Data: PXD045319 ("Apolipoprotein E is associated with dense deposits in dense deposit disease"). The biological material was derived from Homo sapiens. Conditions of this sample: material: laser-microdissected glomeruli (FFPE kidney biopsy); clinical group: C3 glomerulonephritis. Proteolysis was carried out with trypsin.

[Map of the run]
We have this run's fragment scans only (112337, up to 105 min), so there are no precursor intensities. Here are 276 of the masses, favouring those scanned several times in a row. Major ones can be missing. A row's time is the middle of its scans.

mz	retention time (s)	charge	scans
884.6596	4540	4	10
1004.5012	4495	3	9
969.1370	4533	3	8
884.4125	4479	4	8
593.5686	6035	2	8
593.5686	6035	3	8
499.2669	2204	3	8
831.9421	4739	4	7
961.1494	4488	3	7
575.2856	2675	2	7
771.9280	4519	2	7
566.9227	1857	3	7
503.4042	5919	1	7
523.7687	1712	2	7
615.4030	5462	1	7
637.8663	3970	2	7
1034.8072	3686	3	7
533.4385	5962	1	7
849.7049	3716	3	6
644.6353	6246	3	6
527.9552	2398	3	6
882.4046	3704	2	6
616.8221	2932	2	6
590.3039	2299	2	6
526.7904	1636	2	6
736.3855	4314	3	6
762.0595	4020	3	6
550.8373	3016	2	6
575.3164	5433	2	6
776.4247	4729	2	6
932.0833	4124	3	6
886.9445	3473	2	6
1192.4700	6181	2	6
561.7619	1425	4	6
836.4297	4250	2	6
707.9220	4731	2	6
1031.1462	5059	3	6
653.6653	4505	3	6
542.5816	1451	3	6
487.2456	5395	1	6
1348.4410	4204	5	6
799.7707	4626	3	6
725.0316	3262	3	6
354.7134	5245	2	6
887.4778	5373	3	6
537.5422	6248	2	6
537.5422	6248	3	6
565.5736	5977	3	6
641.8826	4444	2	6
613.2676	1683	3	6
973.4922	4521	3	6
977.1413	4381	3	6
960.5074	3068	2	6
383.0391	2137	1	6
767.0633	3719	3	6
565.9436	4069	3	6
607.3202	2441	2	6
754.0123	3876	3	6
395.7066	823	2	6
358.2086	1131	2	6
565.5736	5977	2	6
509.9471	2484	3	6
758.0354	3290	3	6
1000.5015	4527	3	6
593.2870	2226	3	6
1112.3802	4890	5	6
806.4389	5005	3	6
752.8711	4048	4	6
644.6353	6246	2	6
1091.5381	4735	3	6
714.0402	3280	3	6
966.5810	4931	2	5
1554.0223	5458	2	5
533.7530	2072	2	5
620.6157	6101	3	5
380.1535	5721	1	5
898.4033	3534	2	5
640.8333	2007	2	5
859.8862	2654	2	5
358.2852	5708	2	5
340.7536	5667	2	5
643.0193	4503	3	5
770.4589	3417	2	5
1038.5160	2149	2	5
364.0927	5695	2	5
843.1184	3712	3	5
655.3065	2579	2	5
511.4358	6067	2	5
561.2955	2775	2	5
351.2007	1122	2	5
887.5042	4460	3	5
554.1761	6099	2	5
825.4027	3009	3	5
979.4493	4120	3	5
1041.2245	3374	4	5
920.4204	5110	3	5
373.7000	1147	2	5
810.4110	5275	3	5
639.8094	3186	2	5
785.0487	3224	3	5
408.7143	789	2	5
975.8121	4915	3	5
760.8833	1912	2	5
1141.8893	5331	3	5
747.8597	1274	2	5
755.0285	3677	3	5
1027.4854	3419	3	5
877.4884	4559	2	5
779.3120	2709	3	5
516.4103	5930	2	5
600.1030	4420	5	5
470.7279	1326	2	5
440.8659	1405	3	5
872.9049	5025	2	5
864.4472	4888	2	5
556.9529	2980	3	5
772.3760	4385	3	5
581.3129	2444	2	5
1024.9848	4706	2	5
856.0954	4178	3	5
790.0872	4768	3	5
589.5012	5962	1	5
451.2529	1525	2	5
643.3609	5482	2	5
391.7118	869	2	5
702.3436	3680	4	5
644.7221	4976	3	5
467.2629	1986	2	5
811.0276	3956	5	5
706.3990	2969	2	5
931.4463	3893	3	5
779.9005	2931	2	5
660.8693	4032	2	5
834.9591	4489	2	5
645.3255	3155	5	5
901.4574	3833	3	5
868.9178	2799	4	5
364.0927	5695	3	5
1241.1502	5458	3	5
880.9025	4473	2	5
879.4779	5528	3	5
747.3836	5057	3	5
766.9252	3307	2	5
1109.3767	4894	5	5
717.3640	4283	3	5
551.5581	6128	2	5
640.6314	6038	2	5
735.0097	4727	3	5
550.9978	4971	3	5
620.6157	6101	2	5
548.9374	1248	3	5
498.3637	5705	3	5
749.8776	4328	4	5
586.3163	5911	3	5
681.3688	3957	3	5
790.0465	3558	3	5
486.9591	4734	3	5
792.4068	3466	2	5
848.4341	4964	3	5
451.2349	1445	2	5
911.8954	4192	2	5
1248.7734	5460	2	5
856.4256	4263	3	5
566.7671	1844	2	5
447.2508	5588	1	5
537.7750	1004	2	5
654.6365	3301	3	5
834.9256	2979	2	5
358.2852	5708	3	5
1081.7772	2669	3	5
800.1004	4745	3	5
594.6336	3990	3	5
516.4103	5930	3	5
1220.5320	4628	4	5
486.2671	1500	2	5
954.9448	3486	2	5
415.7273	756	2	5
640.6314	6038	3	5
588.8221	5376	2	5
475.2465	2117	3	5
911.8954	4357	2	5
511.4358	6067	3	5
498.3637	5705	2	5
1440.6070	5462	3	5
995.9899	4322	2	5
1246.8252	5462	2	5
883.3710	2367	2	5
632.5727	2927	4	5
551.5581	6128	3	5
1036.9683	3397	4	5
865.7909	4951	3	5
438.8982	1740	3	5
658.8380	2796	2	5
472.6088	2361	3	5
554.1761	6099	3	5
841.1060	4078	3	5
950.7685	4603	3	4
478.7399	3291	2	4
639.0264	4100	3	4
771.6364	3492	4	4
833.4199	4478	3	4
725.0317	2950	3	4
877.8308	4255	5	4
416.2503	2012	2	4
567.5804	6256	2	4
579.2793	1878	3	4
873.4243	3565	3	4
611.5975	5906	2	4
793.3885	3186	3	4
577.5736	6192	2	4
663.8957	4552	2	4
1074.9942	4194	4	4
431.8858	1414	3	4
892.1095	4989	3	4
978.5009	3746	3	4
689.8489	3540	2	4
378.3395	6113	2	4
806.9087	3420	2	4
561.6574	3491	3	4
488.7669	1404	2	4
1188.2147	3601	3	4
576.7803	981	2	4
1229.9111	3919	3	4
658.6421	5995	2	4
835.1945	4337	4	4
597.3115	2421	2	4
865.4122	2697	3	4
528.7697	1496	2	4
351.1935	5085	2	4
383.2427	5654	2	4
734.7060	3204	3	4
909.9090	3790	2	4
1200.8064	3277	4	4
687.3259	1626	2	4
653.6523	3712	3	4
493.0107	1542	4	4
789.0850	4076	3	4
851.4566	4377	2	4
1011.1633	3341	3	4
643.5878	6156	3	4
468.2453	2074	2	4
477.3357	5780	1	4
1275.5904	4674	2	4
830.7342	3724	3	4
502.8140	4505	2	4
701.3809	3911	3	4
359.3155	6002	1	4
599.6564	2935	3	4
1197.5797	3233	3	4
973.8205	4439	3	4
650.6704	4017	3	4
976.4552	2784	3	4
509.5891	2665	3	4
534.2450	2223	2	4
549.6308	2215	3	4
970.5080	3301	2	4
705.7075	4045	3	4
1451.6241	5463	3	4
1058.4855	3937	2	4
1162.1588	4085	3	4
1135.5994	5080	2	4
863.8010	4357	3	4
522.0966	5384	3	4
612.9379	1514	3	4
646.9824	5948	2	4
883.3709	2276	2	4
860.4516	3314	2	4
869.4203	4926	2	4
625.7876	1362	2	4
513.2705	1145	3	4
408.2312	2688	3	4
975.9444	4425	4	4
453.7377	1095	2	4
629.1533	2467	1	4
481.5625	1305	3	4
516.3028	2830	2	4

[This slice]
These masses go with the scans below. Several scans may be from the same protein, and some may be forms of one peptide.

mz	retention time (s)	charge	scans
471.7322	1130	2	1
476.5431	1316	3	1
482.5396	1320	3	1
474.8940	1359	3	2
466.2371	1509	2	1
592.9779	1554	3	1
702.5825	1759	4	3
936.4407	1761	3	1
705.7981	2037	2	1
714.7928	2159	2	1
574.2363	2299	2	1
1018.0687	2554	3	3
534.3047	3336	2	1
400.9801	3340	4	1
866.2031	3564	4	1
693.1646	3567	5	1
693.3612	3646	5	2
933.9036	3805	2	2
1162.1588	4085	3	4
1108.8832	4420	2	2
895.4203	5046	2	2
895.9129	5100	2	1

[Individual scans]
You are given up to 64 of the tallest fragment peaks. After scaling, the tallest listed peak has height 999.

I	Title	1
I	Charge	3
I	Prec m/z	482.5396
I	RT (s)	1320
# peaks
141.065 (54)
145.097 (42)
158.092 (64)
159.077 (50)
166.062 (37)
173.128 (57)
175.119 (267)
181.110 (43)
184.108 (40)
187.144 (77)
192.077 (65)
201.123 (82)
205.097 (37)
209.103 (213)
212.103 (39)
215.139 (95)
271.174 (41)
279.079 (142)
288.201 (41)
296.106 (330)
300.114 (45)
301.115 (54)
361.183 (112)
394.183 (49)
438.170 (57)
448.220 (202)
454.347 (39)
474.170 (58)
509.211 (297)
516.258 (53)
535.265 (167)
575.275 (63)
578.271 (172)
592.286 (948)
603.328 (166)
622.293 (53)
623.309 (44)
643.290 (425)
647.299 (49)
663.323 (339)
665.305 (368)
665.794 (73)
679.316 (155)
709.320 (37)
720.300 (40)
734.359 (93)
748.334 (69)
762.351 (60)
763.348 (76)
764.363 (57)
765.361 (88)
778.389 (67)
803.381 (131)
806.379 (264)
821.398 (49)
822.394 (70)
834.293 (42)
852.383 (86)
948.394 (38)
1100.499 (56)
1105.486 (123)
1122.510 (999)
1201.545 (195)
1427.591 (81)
Best hit: C(+57.02)YC(+57.02)RPNFSGER
Certainty: very high
Could also be: nothing close
From: Laminin subunit alpha-5 (LAMA5, O15230)
Labelled peaks: 175.119 -> y1, 361.183 -> y3, 448.220 -> y4, 709.320 -> y6, 806.379 -> y7, 1122.510 -> y9, 643.290 -> y10^2+, 158.092 -> y1-NH3, 1105.486 -> y9-NH3, 296.106 -> a2

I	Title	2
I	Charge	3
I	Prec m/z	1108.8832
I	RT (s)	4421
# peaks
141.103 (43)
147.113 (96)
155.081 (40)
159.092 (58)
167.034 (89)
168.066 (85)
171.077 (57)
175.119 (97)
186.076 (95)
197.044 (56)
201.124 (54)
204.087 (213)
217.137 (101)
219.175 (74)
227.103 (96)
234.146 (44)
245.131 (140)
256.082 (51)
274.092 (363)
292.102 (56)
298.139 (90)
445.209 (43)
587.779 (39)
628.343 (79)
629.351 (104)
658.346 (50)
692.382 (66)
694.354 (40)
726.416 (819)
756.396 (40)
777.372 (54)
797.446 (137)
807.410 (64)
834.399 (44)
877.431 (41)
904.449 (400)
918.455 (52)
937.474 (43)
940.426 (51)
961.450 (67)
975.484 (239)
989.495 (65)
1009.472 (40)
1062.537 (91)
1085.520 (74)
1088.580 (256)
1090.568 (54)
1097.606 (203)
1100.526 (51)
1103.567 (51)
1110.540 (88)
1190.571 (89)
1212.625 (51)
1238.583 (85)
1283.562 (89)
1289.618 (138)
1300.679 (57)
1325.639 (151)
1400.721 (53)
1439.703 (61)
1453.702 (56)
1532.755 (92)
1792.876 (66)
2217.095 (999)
Best hit: ADLRHVPEAVPEAFPELYWQAPPSYLGDR via the M+1 peak
Certainty: low
Could also be: nothing close
From: Laminin subunit alpha-5 (LAMA5, O15230), if the peptide is right
Labelled peaks: 175.119 -> y1, 807.410 -> y7, 904.449 -> y8, 975.484 -> y9, 1103.567 -> y10, 1289.618 -> y11, 692.382 -> b6, 1088.580 -> b10, 1532.755 -> b14, 1085.520 -> y10-H2O, 961.450 -> y16-NH3^2+, 298.139 -> int(PEA), 445.209 -> int(PEAF), 159.092 -> immonium W

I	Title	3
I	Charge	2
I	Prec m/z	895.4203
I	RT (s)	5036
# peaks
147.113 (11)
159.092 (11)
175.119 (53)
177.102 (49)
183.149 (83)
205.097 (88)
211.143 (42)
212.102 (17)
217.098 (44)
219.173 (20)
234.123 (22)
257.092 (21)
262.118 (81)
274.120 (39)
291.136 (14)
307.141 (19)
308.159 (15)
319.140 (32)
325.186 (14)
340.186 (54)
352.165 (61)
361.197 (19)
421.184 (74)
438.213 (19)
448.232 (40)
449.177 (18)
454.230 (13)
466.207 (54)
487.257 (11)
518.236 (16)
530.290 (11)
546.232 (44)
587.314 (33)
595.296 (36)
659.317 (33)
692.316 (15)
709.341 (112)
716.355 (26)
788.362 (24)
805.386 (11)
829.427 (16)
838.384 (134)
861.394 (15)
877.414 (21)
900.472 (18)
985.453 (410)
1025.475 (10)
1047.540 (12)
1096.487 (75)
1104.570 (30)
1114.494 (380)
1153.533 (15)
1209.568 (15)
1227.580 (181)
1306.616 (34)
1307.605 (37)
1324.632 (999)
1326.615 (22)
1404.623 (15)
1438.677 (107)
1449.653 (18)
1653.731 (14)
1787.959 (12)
Best hit: FGFNPLEFENFSWR
Certainty: very high
Could also be: nothing close
From: Laminin subunit alpha-5 (LAMA5, O15230)
Labelled peaks: 175.119 -> y1, 361.197 -> y2, 448.232 -> y3, 595.296 -> y4, 709.341 -> y5, 838.384 -> y6, 985.453 -> y7, 1114.494 -> y8, 1227.580 -> y9, 1324.632 -> y10, 1438.677 -> y11, 205.097 -> b2, 352.165 -> b3, 466.207 -> b4, 805.386 -> b7, 692.316 -> y5-NH3, 1096.487 -> y8-H2O, 1209.568 -> y9-H2O, 1306.616 -> y10-H2O, 1307.605 -> y10-NH3, 449.177 -> b4-NH3, 546.232 -> b5-NH3, 659.317 -> b6-NH3, 788.362 -> b7-NH3, 177.102 -> a2, 438.213 -> a4, 183.149 -> int(PL-CO), 211.143 -> int(PL), 212.102 -> int(NP), 234.123 -> int(FN-CO), 262.118 -> int(FN), 274.120 -> int(SW), 319.140 -> int(GFN), 325.186 -> int(NPL), 340.186 -> int(PLE), 421.184 -> int(FSW), 454.230 -> int(NPLE), 487.257 -> int(PLEF), 159.092 -> immonium W
Probably co-isolated: SADFVVESIGSEVGSLGFAIEGPSQAK, 3+, precursor 894.45. Ions: 147.113 -> y1, 530.290 -> y5, 587.314 -> y6, 716.355 -> y7, 900.472 -> y9, 1047.540 -> y10, 1104.570 -> y11

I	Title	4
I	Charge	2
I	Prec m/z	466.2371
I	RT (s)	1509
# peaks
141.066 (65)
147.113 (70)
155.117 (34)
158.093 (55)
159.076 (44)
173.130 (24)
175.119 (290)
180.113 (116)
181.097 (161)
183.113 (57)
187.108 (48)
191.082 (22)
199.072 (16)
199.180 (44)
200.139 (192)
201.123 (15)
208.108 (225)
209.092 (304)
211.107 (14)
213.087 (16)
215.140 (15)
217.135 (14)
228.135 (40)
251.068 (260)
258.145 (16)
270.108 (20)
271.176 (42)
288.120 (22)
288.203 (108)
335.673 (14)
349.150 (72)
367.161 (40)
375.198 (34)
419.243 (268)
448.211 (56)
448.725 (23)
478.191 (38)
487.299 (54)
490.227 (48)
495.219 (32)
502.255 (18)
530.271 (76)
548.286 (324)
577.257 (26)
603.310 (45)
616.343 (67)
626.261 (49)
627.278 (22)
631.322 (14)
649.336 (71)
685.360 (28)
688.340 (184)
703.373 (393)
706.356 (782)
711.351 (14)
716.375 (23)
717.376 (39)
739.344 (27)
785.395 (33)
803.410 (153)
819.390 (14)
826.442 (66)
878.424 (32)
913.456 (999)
Best hit: QPGTEMLR
Certainty: very high
Could also be: nothing close
From: Laminin subunit alpha-5 (LAMA5, O15230)
Labelled peaks: 175.119 -> y1, 288.203 -> y2, 419.243 -> y3, 548.286 -> y4, 649.336 -> y5, 706.356 -> y6, 803.410 -> y7, 158.093 -> y1-NH3, 271.176 -> y2-NH3, 530.271 -> y4-H2O, 631.322 -> y5-H2O, 688.340 -> y6-H2O, 785.395 -> y7-H2O, 208.108 -> b2-H2O, 209.092 -> b2-NH3, 367.161 -> b4-NH3, 495.219 -> b5-H2O, 626.261 -> b6-H2O, 739.344 -> b7-H2O, 141.066 -> int(GT-H2O), 159.076 -> int(GT), 270.108 -> int(GTE-H2O), 288.120 -> int(GTE)

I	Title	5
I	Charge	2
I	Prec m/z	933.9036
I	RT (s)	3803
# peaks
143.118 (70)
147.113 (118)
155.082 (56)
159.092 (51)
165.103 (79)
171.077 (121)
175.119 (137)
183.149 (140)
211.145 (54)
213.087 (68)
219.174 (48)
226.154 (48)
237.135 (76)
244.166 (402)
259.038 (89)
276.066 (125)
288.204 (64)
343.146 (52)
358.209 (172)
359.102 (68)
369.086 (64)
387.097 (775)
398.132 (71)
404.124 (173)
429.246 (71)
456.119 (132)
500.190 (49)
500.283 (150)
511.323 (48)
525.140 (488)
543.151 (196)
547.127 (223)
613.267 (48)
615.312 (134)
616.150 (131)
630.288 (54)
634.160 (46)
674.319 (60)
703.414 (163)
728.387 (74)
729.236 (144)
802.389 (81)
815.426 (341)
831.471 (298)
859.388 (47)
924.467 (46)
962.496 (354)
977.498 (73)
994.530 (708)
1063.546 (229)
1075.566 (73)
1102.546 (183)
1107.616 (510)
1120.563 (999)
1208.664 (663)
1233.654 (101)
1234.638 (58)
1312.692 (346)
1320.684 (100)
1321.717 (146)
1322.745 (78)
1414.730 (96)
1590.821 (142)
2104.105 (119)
Best hit: C(+57.02)DQ(-17.03)C(+57.02)SLGTFSLDAANPK
Certainty: moderate
Could also be: nothing close
From: Laminin subunit alpha-5 (LAMA5, O15230), if the peptide is right
Labelled peaks: 147.113 -> y1, 244.166 -> y2, 358.209 -> y3, 429.246 -> y4, 500.283 -> y5, 615.312 -> y6, 815.426 -> y8, 962.496 -> y9, 1063.546 -> y10, 1120.563 -> y11, 1233.654 -> y12, 1320.684 -> y13, 276.066 -> b2, 387.097 -> b3, 547.127 -> b4, 634.160 -> b5, 226.154 -> y2-H2O, 1102.546 -> y11-H2O, 369.086 -> b3-H2O, 616.150 -> b5-H2O, 729.236 -> b6-H2O, 359.102 -> a3

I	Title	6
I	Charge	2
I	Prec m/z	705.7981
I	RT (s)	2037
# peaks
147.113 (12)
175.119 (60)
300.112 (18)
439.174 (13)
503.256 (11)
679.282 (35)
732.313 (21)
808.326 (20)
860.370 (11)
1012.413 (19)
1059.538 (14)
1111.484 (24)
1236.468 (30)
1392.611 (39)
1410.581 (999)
Best hit: C(+39.99)RVGFEGATC(+57.02)DR
Certainty: moderate
Could also be: nothing close
From: Laminin subunit alpha-5 (LAMA5, O15230), if the peptide is right
Labelled peaks: 175.119 -> y1, 679.282 -> y6, 808.326 -> y7, 1012.413 -> y9, 1111.484 -> y10, 300.112 -> b2, 732.313 -> b6, 860.370 -> b8, 1236.468 -> b11, 439.174 -> b4-NH3, 1410.581 -> parent

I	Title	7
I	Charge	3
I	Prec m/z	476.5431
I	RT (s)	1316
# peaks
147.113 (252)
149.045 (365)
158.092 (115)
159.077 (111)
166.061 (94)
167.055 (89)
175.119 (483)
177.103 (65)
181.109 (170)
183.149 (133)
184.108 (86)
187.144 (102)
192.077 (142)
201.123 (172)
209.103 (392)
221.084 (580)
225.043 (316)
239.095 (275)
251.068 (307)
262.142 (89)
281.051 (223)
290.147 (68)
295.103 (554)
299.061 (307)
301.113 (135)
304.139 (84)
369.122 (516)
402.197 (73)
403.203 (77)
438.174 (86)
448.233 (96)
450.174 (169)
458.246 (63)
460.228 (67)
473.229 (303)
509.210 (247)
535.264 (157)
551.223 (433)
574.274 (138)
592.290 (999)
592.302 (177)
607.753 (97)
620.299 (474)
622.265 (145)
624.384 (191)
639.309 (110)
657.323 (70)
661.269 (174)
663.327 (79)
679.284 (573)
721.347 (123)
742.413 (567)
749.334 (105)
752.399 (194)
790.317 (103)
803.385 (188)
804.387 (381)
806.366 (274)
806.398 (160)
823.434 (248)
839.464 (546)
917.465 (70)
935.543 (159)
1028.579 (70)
Best hit: C(+57.02)RVGFEGATC(+57.02)DR
Certainty: very high
Could also be: nothing close
From: Laminin subunit alpha-5 (LAMA5, O15230)
Labelled peaks: 175.119 -> y1, 290.147 -> y2, 450.174 -> y3, 551.223 -> y4, 622.265 -> y5, 679.284 -> y6, 473.229 -> b4, 620.299 -> b5, 749.334 -> b6, 806.366 -> b7, 158.092 -> y1-NH3, 661.269 -> y6-H2O, 790.317 -> y7-H2O, 592.302 -> a5, 721.347 -> a6

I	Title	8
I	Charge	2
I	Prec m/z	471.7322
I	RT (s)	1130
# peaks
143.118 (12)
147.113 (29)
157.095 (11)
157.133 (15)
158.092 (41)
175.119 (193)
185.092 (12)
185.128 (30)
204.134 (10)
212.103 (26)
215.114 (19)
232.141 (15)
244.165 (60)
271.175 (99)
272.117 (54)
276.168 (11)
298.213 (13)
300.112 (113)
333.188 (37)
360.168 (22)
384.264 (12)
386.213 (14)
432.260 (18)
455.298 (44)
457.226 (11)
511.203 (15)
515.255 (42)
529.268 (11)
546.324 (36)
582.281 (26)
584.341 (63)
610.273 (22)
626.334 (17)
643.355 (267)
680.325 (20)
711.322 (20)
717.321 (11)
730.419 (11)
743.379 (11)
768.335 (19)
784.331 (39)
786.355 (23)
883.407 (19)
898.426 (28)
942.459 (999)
Best hit: C(+39.99)RPNVTGR
Certainty: moderate
Could also be: nothing close
From: Laminin subunit alpha-5 (LAMA5, O15230), if the peptide is right
Labelled peaks: 175.119 -> y1, 232.141 -> y2, 333.188 -> y3, 432.260 -> y4, 643.355 -> y6, 300.112 -> b2, 511.203 -> b4, 610.273 -> b5, 711.322 -> b6, 768.335 -> b7, 158.092 -> y1-NH3, 215.114 -> y2-NH3, 529.268 -> y5-NH3, 626.334 -> y6-NH3, 272.117 -> a2, 582.281 -> a5, 942.459 -> parent

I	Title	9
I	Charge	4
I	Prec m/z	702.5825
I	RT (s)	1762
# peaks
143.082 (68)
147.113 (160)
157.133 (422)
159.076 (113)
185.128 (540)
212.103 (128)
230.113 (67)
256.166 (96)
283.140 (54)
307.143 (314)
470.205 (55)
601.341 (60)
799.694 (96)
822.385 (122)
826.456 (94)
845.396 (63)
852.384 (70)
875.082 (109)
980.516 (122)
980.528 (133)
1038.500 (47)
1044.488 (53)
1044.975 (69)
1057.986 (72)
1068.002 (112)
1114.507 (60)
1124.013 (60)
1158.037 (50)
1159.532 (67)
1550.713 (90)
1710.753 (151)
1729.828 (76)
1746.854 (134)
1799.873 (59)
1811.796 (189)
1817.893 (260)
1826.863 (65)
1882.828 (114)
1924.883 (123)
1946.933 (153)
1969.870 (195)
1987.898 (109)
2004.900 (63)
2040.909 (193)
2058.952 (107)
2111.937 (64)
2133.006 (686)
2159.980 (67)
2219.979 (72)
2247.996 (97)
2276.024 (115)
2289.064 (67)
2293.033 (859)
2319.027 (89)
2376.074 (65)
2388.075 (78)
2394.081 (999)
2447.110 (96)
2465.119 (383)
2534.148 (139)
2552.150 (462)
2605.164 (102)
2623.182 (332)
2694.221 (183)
Best hit: IAASATC(+57.02)GEEAPARGSPRPTEDLYC(+57.02)K
Certainty: very high
Could also be: nothing close
From: Laminin subunit alpha-5 (LAMA5, O15230)
Labelled peaks: 147.113 -> y1, 307.143 -> y2, 470.205 -> y3, 1746.854 -> y15, 1817.893 -> y16, 1946.933 -> y17, 1038.500 -> y18^2+, 2133.006 -> y19, 2293.033 -> y20, 2394.081 -> y21, 2465.119 -> y22, 822.385 -> y22^3+, 2552.150 -> y23, 2623.182 -> y24, 2694.221 -> y25, 185.128 -> b2, 256.166 -> b3, 1729.828 -> y15-NH3, 1799.873 -> y16-H2O, 2058.952 -> y18-NH3, 2276.024 -> y20-NH3, 2376.074 -> y21-H2O, 2447.110 -> y22-H2O, 2534.148 -> y23-H2O, 2605.164 -> y24-H2O, 157.133 -> a2, 143.082 -> int(AA), 159.076 -> int(AS), 212.103 -> int(AAS-H2O), 230.113 -> int(AAS)

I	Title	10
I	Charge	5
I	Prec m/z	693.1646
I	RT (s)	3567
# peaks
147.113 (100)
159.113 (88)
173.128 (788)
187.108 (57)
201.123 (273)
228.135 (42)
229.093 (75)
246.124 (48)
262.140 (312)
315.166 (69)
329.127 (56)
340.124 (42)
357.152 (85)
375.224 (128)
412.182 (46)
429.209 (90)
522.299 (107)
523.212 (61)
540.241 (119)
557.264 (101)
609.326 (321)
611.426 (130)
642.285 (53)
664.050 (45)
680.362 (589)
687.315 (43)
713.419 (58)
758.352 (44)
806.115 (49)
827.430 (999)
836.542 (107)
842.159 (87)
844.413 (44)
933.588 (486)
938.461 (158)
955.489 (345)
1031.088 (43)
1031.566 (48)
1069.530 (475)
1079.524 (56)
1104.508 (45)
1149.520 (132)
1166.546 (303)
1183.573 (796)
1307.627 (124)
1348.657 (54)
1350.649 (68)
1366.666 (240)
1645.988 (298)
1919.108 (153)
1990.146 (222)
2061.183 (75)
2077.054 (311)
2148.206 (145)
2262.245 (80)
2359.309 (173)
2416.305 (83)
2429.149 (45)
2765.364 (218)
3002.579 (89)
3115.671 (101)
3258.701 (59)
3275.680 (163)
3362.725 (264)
Best hit: VSC(+57.02)ISSHGAFGPNSAAC(+57.02)LPSRFPKPPQPIILR
Certainty: high
Could also be: nothing close
From: Laminin subunit alpha-5 (LAMA5, O15230)
Labelled peaks: 611.426 -> y5, 836.542 -> y7, 933.588 -> y8, 1645.988 -> y14, 1919.108 -> y16, 1990.146 -> y17, 664.050 -> y17^3+, 2061.183 -> y18, 1031.088 -> y18^2+, 2148.206 -> y19, 2262.245 -> y20, 2359.309 -> y21, 2416.305 -> y22, 806.115 -> y22^3+, 3002.579 -> y28, 3115.671 -> y29, 3275.680 -> y30, 3362.725 -> y31, 187.108 -> b2, 3258.701 -> y30-NH3, 329.127 -> b3-H2O, 159.113 -> a2
Probably co-isolated: SLNNQFASFIDK, 2+, precursor 692.35. Ions: 147.113 -> y1, 201.123 -> b2, 262.140 -> y2, 315.166 -> b3, 375.224 -> y3, 429.209 -> b4, 557.264 -> b5, 609.326 -> y5, 680.362 -> y6, 827.430 -> y7, 955.489 -> y8, 1069.530 -> y9, 1183.573 -> y10

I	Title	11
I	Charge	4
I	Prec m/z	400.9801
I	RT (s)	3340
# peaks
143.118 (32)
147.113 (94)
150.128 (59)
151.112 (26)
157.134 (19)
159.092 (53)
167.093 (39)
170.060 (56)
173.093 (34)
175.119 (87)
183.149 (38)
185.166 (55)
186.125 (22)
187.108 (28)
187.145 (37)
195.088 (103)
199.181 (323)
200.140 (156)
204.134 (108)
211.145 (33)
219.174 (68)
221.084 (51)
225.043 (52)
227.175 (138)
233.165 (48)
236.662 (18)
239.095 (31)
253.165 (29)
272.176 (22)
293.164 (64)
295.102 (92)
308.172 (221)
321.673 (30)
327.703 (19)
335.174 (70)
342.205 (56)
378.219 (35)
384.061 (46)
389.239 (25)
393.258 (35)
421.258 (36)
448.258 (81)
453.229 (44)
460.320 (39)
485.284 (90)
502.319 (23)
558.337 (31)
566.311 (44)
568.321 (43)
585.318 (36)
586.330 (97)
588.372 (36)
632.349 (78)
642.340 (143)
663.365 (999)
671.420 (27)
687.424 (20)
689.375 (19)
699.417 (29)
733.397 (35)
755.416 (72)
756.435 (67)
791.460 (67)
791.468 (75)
Best hit: FLRTNTLLGHLMGK
Certainty: very high
Could also be: nothing close
From: Laminin subunit alpha-5 (LAMA5, O15230)
Labelled peaks: 147.113 -> y1, 204.134 -> y2, 335.174 -> y3, 448.258 -> y4, 585.318 -> y5, 293.164 -> y5^2+, 642.340 -> y6, 321.673 -> y6^2+, 755.416 -> y7, 378.219 -> y7^2+, 485.284 -> y9^2+, 632.349 -> b5, 733.397 -> b6, 186.125 -> y2-H2O, 187.108 -> y2-NH3, 308.172 -> b5-NH3^2+, 568.321 -> b10-H2O^2+, 233.165 -> a2, 421.258 -> int(LLGH)

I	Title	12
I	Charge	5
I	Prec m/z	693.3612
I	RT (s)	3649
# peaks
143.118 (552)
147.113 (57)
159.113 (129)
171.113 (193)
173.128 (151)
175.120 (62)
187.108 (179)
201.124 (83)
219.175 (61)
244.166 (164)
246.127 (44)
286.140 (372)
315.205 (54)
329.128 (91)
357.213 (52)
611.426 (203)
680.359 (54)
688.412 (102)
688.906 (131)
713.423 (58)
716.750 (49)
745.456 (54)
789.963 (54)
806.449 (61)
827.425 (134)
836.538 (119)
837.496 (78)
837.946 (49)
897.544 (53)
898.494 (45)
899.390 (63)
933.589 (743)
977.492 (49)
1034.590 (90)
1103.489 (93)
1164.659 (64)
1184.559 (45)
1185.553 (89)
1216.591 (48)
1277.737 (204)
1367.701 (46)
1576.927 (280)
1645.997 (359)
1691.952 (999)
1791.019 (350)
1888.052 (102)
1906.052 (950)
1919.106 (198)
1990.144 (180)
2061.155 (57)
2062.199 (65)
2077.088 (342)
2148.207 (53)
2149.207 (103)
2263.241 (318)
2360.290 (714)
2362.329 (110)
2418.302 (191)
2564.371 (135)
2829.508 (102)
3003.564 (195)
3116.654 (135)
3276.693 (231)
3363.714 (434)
Compared with scan 10, the neutral mass is about 0.98 Da heavier. Shared peaks include scan 10's y5, y7, y8, y14, y16, y17, y18 and y19. Shifted by that mass, divided by the ion's charge: scan 10's y20 to 2263.241, y21 to 2360.290, y22^3+ to 806.449, y28 to 3003.564, y29 to 3116.654.
Best hit: VSC(+57.02)ISSHGAFGPN(+0.98)SAAC(+57.02)LPSRFPKPPQPIILR
Certainty: high
Could also be: nothing close
From: Laminin subunit alpha-5 (LAMA5, O15230)
Labelled peaks: 175.120 -> y1, 611.426 -> y5, 836.538 -> y7, 933.589 -> y8, 1645.997 -> y14, 1919.106 -> y16, 1990.144 -> y17, 2061.155 -> y18, 2148.207 -> y19, 716.750 -> y19^3+, 2263.241 -> y20, 2360.290 -> y21, 806.449 -> y22^3+, 2564.371 -> y23, 2829.508 -> y26, 3003.564 -> y28, 3116.654 -> y29, 3276.693 -> y30, 3363.714 -> y31, 187.108 -> b2, 899.390 -> b9, 1103.489 -> b11, 329.128 -> b3-H2O, 159.113 -> a2, 173.128 -> int(IS-CO), 201.124 -> int(IS), 2149.207 -> y19 isotope

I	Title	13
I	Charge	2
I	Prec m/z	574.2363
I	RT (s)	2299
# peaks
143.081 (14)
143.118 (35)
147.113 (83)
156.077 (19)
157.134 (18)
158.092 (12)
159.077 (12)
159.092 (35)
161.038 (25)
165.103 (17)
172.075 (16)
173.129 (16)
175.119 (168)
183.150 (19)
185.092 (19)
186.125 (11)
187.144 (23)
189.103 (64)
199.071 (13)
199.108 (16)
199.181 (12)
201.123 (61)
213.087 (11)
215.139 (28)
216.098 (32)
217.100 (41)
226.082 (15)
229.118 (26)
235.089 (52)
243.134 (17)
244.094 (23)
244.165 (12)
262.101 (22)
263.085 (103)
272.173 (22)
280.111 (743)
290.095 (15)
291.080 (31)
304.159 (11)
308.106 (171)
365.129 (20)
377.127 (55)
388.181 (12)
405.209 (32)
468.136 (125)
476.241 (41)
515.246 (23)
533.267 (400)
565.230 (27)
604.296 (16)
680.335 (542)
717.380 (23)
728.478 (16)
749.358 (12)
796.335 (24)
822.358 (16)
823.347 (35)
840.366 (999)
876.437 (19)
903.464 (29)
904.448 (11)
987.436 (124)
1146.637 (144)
Best hit: C(+57.02)FC(+57.02)FGATER
Certainty: very high
Could also be: nothing close
From: Laminin subunit alpha-5 (LAMA5, O15230)
Labelled peaks: 175.119 -> y1, 304.159 -> y2, 405.209 -> y3, 476.241 -> y4, 533.267 -> y5, 680.335 -> y6, 840.366 -> y7, 987.436 -> y8, 308.106 -> b2, 468.136 -> b3, 158.092 -> y1-NH3, 388.181 -> y3-NH3, 822.358 -> y7-H2O, 823.347 -> y7-NH3, 290.095 -> b2-H2O, 280.111 -> a2, 565.230 -> parent-H2O^2+, 365.129 -> int(C(+57.02)FG)

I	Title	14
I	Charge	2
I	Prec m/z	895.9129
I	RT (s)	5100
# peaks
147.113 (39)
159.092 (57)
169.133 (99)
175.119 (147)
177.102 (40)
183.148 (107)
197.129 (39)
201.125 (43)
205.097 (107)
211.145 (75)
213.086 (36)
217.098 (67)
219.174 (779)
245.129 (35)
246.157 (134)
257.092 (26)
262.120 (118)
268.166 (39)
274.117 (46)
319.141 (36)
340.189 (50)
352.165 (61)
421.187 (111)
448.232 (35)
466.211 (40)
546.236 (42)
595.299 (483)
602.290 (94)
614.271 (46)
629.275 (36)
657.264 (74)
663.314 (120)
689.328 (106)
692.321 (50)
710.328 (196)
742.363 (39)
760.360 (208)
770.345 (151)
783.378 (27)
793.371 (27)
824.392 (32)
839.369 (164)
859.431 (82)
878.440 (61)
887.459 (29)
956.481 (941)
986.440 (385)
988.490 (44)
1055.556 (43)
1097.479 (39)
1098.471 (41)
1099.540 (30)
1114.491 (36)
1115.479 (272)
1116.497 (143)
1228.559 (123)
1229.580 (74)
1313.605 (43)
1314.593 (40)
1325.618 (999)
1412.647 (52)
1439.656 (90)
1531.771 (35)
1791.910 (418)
Against scan 3, the neutral mass is about 0.99 Da heavier. The peaks in common include scan 3's b2, b3, b4, y1, y3 and y4. Moved by the same mass: scan 3's y5 to 710.328, y6 to 839.369, y7 to 986.440, y8 to 1115.479, y9 to 1228.559.
Best hit: FGFNPLEFEN(+0.98)FSWR
Certainty: very high
Could also be: nothing close
From: Laminin subunit alpha-5 (LAMA5, O15230)
Labelled peaks: 175.119 -> y1, 448.232 -> y3, 595.299 -> y4, 710.328 -> y5, 839.369 -> y6, 986.440 -> y7, 1115.479 -> y8, 1228.559 -> y9, 1325.618 -> y10, 663.314 -> y10^2+, 1439.656 -> y11, 205.097 -> b2, 352.165 -> b3, 466.211 -> b4, 692.321 -> y5-H2O, 1097.479 -> y8-H2O, 546.236 -> b5-NH3, 177.102 -> a2, 183.148 -> int(PL-CO), 211.145 -> int(PL), 262.120 -> int(FN), 274.117 -> int(SW), 319.141 -> int(GFN), 340.189 -> int(PLE), 421.187 -> int(FSW), 159.092 -> immonium W

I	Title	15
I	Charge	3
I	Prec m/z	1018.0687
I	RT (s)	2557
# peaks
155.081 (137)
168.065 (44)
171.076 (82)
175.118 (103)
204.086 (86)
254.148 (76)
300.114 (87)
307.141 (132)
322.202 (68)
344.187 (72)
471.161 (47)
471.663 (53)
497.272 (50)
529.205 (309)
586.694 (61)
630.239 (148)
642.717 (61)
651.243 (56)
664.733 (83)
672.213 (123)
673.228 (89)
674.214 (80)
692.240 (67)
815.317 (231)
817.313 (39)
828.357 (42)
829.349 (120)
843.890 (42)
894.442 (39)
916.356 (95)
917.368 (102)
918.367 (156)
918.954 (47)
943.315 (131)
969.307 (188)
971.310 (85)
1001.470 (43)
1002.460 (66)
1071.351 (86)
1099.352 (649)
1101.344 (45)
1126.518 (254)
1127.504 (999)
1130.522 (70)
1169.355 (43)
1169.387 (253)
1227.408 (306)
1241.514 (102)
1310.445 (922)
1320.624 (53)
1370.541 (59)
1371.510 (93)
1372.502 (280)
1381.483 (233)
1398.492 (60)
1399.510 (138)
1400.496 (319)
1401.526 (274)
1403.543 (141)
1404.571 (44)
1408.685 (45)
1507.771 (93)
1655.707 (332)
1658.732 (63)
Best hit: C(+39.99)RPC(+57.02)DC(+57.02)HEAGTAPGVC(+57.02)DPLTGQC(+57.02)YC(+57.02)K
Certainty: low
Could also be: nothing close
From: Laminin subunit alpha-5 (LAMA5, O15230), if the peptide is right
Labelled peaks: 307.141 -> y2, 630.239 -> y4, 815.317 -> y6, 916.356 -> y7, 1126.518 -> y9, 1241.514 -> y10, 918.367 -> y24^3+, 300.114 -> b2, 672.213 -> b5, 969.307 -> b7, 1169.387 -> b9, 1398.492 -> b12, 1310.445 -> b11-NH3, 1381.483 -> b12-NH3, 817.313 -> b15-H2O^2+, 254.148 -> int(PGV), 497.272 -> int(PLTGQ), 529.205 -> int(PGVC(+57.02)D), 917.368 -> y7 isotope

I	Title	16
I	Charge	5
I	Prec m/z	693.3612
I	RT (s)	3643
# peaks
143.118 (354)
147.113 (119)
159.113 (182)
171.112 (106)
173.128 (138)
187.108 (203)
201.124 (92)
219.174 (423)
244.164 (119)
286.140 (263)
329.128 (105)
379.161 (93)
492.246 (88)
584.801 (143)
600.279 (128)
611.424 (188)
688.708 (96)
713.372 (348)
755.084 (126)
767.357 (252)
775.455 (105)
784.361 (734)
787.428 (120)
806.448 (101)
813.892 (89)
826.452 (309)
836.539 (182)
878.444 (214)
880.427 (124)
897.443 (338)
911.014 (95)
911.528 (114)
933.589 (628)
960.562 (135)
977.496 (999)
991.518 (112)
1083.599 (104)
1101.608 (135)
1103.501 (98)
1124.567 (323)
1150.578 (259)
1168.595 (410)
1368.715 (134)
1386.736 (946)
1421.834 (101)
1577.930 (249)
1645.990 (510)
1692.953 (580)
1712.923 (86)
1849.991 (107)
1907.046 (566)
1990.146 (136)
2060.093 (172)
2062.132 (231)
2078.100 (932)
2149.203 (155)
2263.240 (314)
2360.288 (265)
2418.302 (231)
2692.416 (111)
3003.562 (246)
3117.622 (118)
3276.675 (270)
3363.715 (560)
The same precursor as scan 12 and at about the same time. Shared peaks include scan 12's y14, y17, y20, y21, y22^3+, y28, y30 and y31.
Best hit: VSC(+57.02)ISSHGAFGPN(+0.98)SAAC(+57.02)LPSRFPKPPQPIILR
Certainty: moderate
Could also be: nothing close
From: Laminin subunit alpha-5 (LAMA5, O15230), if the peptide is right
Labelled peaks: 611.424 -> y5, 836.539 -> y7, 933.589 -> y8, 1645.990 -> y14, 1990.146 -> y17, 2263.240 -> y20, 755.084 -> y20^3+, 2360.288 -> y21, 787.428 -> y21^3+, 806.448 -> y22^3+, 3003.562 -> y28, 3276.675 -> y30, 3363.715 -> y31, 187.108 -> b2, 1103.501 -> b11, 329.128 -> b3-H2O, 159.113 -> a2

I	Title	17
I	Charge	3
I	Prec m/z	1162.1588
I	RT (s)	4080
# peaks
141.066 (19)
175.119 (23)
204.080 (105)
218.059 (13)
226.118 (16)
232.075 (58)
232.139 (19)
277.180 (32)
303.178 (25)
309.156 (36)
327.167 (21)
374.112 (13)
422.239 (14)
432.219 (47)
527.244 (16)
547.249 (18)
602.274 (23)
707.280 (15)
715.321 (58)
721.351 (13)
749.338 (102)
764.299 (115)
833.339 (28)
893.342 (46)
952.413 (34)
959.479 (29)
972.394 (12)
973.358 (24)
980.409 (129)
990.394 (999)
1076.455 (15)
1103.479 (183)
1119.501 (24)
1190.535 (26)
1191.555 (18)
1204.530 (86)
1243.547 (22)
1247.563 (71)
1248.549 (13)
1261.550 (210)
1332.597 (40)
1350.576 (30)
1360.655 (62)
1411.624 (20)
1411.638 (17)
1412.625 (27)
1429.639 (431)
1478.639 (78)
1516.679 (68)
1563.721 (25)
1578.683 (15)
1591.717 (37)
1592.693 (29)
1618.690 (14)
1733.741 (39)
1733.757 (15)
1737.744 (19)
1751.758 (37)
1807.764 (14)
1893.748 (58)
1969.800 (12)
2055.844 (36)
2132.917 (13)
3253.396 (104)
Best hit: C(+57.02)APGYFHFPLC(+57.02)QLC(+57.02)GC(+57.02)SPAGTLPEGC(+57.02)DEAGR
Certainty: very high
Could also be: nothing close
From: Laminin subunit alpha-5 (LAMA5, O15230)
Labelled peaks: 175.119 -> y1, 232.139 -> y2, 303.178 -> y3, 432.219 -> y4, 547.249 -> y5, 707.280 -> y6, 764.299 -> y7, 893.342 -> y8, 990.394 -> y9, 1103.479 -> y10, 1204.530 -> y11, 1261.550 -> y12, 1332.597 -> y13, 1429.639 -> y14, 715.321 -> y14^2+, 1516.679 -> y15, 1733.741 -> y17, 1893.748 -> y18, 1578.683 -> y28^2+, 3253.396 -> y29, 232.075 -> b2, 833.339 -> b7, 980.409 -> b8, 1190.535 -> b10, 1350.576 -> b11, 1478.639 -> b12, 1591.717 -> b13, 1751.758 -> b14, 2055.844 -> b17, 972.394 -> y9-H2O, 973.358 -> y9-NH3, 1243.547 -> y12-H2O, 1411.624 -> y14-H2O, 1412.625 -> y14-NH3, 1618.690 -> y29-NH3^2+, 204.080 -> a2, 952.413 -> a8, 1563.721 -> a13, 218.059 -> int(C(+57.02)G), 226.118 -> int(APG), 327.167 -> int(PAGT), 602.274 -> int(PGYFH), 749.338 -> int(PGYFHF)

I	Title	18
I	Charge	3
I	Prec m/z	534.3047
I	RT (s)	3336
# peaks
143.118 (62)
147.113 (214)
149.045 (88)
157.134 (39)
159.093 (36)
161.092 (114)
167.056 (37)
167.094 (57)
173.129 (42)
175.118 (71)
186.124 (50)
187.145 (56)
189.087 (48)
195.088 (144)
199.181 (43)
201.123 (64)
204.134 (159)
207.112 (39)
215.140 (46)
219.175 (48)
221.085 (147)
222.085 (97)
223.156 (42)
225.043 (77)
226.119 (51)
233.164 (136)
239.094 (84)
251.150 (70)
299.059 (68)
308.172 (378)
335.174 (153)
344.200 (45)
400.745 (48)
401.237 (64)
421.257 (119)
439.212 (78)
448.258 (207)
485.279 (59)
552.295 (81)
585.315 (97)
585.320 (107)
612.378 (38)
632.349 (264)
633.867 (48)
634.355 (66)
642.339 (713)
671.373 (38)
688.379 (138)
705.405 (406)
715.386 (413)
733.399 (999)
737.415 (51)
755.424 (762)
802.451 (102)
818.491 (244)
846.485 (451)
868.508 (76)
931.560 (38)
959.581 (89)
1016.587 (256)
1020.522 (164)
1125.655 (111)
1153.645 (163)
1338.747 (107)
Same neutral mass as scan 11, at another charge and at about the same time. Shared peaks include that scan's y1, y2, y3, y4, y5, y6, y7 and y9^2+.
Best hit: FLRTNTLLGHLMGK
Certainty: very high
Could also be: nothing close
From: Laminin subunit alpha-5 (LAMA5, O15230)
Labelled peaks: 147.113 -> y1, 204.134 -> y2, 335.174 -> y3, 448.258 -> y4, 585.315 -> y5, 642.339 -> y6, 755.424 -> y7, 868.508 -> y8, 485.279 -> y9^2+, 632.349 -> b5, 733.399 -> b6, 846.485 -> b7, 1016.587 -> b9, 1153.645 -> b10, 633.867 -> b11^2+, 186.124 -> y2-H2O, 715.386 -> b6-H2O, 233.164 -> a2, 705.405 -> a6, 818.491 -> a7, 1125.655 -> a10, 167.094 -> int(GH-CO), 187.145 -> int(TL-CO), 195.088 -> int(GH), 215.140 -> int(TL), 223.156 -> int(HL-CO), 251.150 -> int(HL), 308.172 -> int(LGH), 421.257 -> int(LLGH), 439.212 -> int(GHLM)

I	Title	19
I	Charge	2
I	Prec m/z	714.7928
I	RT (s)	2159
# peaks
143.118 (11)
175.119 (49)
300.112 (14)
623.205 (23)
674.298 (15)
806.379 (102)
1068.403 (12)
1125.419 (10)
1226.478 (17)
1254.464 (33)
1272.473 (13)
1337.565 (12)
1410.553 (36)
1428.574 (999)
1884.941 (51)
Best hit: no peptide assigned

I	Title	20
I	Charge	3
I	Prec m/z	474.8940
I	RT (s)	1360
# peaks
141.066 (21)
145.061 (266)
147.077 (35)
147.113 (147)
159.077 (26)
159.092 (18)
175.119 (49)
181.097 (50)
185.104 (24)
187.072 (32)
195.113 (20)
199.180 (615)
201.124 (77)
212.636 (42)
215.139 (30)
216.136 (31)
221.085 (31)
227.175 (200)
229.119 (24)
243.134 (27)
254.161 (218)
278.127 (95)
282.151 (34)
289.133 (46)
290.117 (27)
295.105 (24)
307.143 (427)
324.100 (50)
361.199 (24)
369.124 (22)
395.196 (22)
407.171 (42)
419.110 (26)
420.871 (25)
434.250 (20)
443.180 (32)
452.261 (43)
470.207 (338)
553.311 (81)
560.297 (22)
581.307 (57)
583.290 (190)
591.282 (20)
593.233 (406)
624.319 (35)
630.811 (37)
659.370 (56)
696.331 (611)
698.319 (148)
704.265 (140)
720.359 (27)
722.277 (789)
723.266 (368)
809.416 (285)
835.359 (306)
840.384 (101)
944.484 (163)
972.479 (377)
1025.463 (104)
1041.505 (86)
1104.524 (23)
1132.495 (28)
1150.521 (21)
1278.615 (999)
Against scan 9, the neutral mass is about 1384.64 Da lighter. The peaks in common include that scan's y1, y2 and y3.
Best hit: GSPRPTEDLYC(+57.02)K
Certainty: very high
Could also be: nothing close
From: Laminin subunit alpha-5 (LAMA5, O15230)
Labelled peaks: 147.113 -> y1, 307.143 -> y2, 470.207 -> y3, 583.290 -> y4, 698.319 -> y5, 1025.463 -> y8, 591.282 -> y9^2+, 1278.615 -> y10, 145.061 -> b2, 840.384 -> b8, 289.133 -> y2-H2O, 290.117 -> y2-NH3, 630.811 -> y10-H2O^2+, 443.180 -> int(PTED), 452.261 -> int(PRPT), 581.307 -> int(PRPTE), 696.331 -> int(PRPTED)

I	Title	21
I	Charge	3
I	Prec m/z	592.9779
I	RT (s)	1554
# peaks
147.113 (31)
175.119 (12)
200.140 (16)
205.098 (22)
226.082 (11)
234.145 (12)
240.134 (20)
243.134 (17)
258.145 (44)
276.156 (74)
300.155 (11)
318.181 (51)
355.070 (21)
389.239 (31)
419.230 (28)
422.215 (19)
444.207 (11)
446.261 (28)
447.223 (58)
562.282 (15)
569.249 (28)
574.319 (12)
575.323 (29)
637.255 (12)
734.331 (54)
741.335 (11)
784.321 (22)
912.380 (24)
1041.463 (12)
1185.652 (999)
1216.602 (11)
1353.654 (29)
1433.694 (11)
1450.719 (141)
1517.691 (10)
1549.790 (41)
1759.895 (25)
Best hit: QVVPHERQPGTEMLR
Certainty: high
Could also be: nothing close
From: Laminin subunit alpha-5 (LAMA5, O15230)
Labelled peaks: 175.119 -> y1, 1216.602 -> y10, 1353.654 -> y11, 1450.719 -> y12, 1549.790 -> y13, 1433.694 -> y12-NH3, 200.140 -> a2
Probably co-isolated: HQGVM(+15.99)VGMGQKDSYVGDEAQSK, 4+, precursor 592.52. Ions: 147.113 -> y1, 234.145 -> y2, 422.215 -> b4, 562.282 -> y5, 569.249 -> b5, 734.331 -> y7, 1041.463 -> b10

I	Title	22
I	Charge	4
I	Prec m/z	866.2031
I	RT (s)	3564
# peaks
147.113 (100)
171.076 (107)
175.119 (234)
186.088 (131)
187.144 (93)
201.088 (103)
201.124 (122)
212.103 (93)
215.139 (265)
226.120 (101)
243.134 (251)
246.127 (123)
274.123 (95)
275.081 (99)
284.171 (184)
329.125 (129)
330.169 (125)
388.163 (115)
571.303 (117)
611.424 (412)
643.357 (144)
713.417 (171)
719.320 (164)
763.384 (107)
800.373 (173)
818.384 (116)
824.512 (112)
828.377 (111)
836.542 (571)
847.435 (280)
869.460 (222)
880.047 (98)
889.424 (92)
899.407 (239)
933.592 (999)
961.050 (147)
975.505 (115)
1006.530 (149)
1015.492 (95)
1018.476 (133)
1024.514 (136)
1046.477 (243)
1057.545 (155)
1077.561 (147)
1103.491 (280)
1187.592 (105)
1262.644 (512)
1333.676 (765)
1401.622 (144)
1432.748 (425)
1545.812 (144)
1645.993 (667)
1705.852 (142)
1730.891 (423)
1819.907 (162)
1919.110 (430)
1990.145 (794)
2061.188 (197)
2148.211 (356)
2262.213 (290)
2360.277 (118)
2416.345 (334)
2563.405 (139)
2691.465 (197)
The same neutral mass as scan 10, at another charge and at about the same time. Recurring here: that scan's y7, y8, y14, y16, y17, y18, y19 and y22.
Best hit: VSC(+57.02)ISSHGAFGPNSAAC(+57.02)LPSRFPKPPQPIILR
Certainty: very high
Could also be: nothing close
From: Laminin subunit alpha-5 (LAMA5, O15230)
Labelled peaks: 175.119 -> y1, 611.424 -> y5, 836.542 -> y7, 933.592 -> y8, 1645.993 -> y14, 880.047 -> y15^2+, 1919.110 -> y16, 1990.145 -> y17, 2061.188 -> y18, 2148.211 -> y19, 2416.345 -> y22, 2563.405 -> y23, 2691.465 -> y25, 828.377 -> b8, 899.407 -> b9, 1046.477 -> b10, 1103.491 -> b11, 1401.622 -> b14, 329.125 -> b3-H2O, 800.373 -> a8, 201.124 -> int(IS), 212.103 -> int(PN), 226.120 -> int(PQ), 246.127 -> int(C(+57.02)I-CO), 274.123 -> int(C(+57.02)I)
Probably co-isolated: IESSSSQVAEGQTLDLNC(+57.02)LVAGQAHAQVTWHK, 4+, precursor 866.93. Ions: 147.113 -> y1, 243.134 -> b2, 284.171 -> y2, 330.169 -> b3, 571.303 -> y4, 719.320 -> b7, 869.460 -> y7, 889.424 -> b9, 1006.530 -> y8, 1018.476 -> b10, 1077.561 -> y9, 1262.644 -> y11, 1333.676 -> y12, 1432.748 -> y13, 1819.907 -> y16

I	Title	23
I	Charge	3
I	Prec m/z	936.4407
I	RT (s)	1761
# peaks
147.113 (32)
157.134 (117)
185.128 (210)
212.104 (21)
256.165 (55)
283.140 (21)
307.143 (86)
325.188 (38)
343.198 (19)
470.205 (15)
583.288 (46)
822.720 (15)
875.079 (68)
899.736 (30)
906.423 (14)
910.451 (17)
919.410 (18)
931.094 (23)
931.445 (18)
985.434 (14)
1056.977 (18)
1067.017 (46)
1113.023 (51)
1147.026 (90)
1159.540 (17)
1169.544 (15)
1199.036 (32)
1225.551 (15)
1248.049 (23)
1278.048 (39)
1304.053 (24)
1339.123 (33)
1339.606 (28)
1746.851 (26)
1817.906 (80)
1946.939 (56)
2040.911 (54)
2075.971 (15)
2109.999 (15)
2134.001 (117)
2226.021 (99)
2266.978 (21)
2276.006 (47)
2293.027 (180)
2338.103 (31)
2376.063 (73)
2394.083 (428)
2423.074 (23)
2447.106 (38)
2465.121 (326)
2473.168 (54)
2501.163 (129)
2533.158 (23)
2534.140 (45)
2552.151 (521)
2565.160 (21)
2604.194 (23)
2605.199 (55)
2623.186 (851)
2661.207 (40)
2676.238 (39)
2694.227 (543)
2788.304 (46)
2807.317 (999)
Same neutral mass as scan 9, at another charge and at about the same time. The peaks in common include that scan's y16, y17, y20, y21, y22, y23, y24 and y25.
Best hit: IAASATC(+57.02)GEEAPARGSPRPTEDLYC(+57.02)K
Certainty: very high
Could also be: nothing close
From: Laminin subunit alpha-5 (LAMA5, O15230)
Labelled peaks: 147.113 -> y1, 307.143 -> y2, 470.205 -> y3, 583.288 -> y4, 1746.851 -> y15, 1817.906 -> y16, 1946.939 -> y17, 2075.971 -> y18, 2293.027 -> y20, 1147.026 -> y20^2+, 2394.083 -> y21, 2465.121 -> y22, 2552.151 -> y23, 2623.186 -> y24, 2694.227 -> y25, 185.128 -> b2, 256.165 -> b3, 343.198 -> b4, 2109.999 -> b21, 1113.023 -> b22^2+, 2338.103 -> b23, 2501.163 -> b24, 2661.207 -> b25, 2276.006 -> y20-NH3, 2376.063 -> y21-H2O, 2447.106 -> y22-H2O, 2534.140 -> y23-H2O, 2605.199 -> y24-H2O, 2676.238 -> y25-H2O, 325.188 -> b4-H2O, 931.445 -> b19-H2O^2+, 157.134 -> a2, 2473.168 -> a24, 2807.317 -> parent

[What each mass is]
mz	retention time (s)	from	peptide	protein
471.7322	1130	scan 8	C(+39.99)RPNVTGR (uncertain)	LAMA5, if the peptide is right
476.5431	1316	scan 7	C(+57.02)RVGFEGATC(+57.02)DR	LAMA5
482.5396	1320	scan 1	C(+57.02)YC(+57.02)RPNFSGER	LAMA5
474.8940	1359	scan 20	GSPRPTEDLYC(+57.02)K	LAMA5
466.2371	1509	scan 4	QPGTEMLR	LAMA5
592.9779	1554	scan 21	QVVPHERQPGTEMLR	LAMA5
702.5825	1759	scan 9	IAASATC(+57.02)GEEAPARGSPRPTEDLYC(+57.02)K	LAMA5
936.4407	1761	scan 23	IAASATC(+57.02)GEEAPARGSPRPTEDLYC(+57.02)K	LAMA5
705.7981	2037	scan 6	C(+39.99)RVGFEGATC(+57.02)DR (uncertain)	LAMA5, if the peptide is right
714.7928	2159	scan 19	unassigned	-
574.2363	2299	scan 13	C(+57.02)FC(+57.02)FGATER	LAMA5
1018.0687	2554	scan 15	C(+39.99)RPC(+57.02)DC(+57.02)HEAGTAPGVC(+57.02)DPLTGQC(+57.02)YC(+57.02)K (only a guess)	LAMA5, if the peptide is right
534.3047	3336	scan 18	FLRTNTLLGHLMGK	LAMA5
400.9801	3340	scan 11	FLRTNTLLGHLMGK	LAMA5
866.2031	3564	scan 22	VSC(+57.02)ISSHGAFGPNSAAC(+57.02)LPSRFPKPPQPIILR	LAMA5
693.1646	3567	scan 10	VSC(+57.02)ISSHGAFGPNSAAC(+57.02)LPSRFPKPPQPIILR	LAMA5
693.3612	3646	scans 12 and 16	VSC(+57.02)ISSHGAFGPN(+0.98)SAAC(+57.02)LPSRFPKPPQPIILR	LAMA5
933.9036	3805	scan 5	C(+57.02)DQ(-17.03)C(+57.02)SLGTFSLDAANPK (uncertain)	LAMA5, if the peptide is right
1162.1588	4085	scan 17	C(+57.02)APGYFHFPLC(+57.02)QLC(+57.02)GC(+57.02)SPAGTLPEGC(+57.02)DEAGR	LAMA5
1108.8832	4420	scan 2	ADLRHVPEAVPEAFPELYWQAPPSYLGDR via the M+1 peak (only a guess)	LAMA5, if the peptide is right
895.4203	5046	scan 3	FGFNPLEFENFSWR	LAMA5
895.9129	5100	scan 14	FGFNPLEFEN(+0.98)FSWR	LAMA5

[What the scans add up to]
- Scans 1, 3, 4, 7, 9, 10, 11, 12, 13, 14, 17, 18, 20, 21, 22 and 23: 11 peptides of Laminin subunit alpha-5 (LAMA5, O15230). These scans cover residues 58-83, 263-276, 447-457, 562-604, 891-904, 1204-1235, 1628-1636 and 1661-1675 of its 3695 residues. Scans 2, 5, 6, 8, 15 and 16 may belong here too.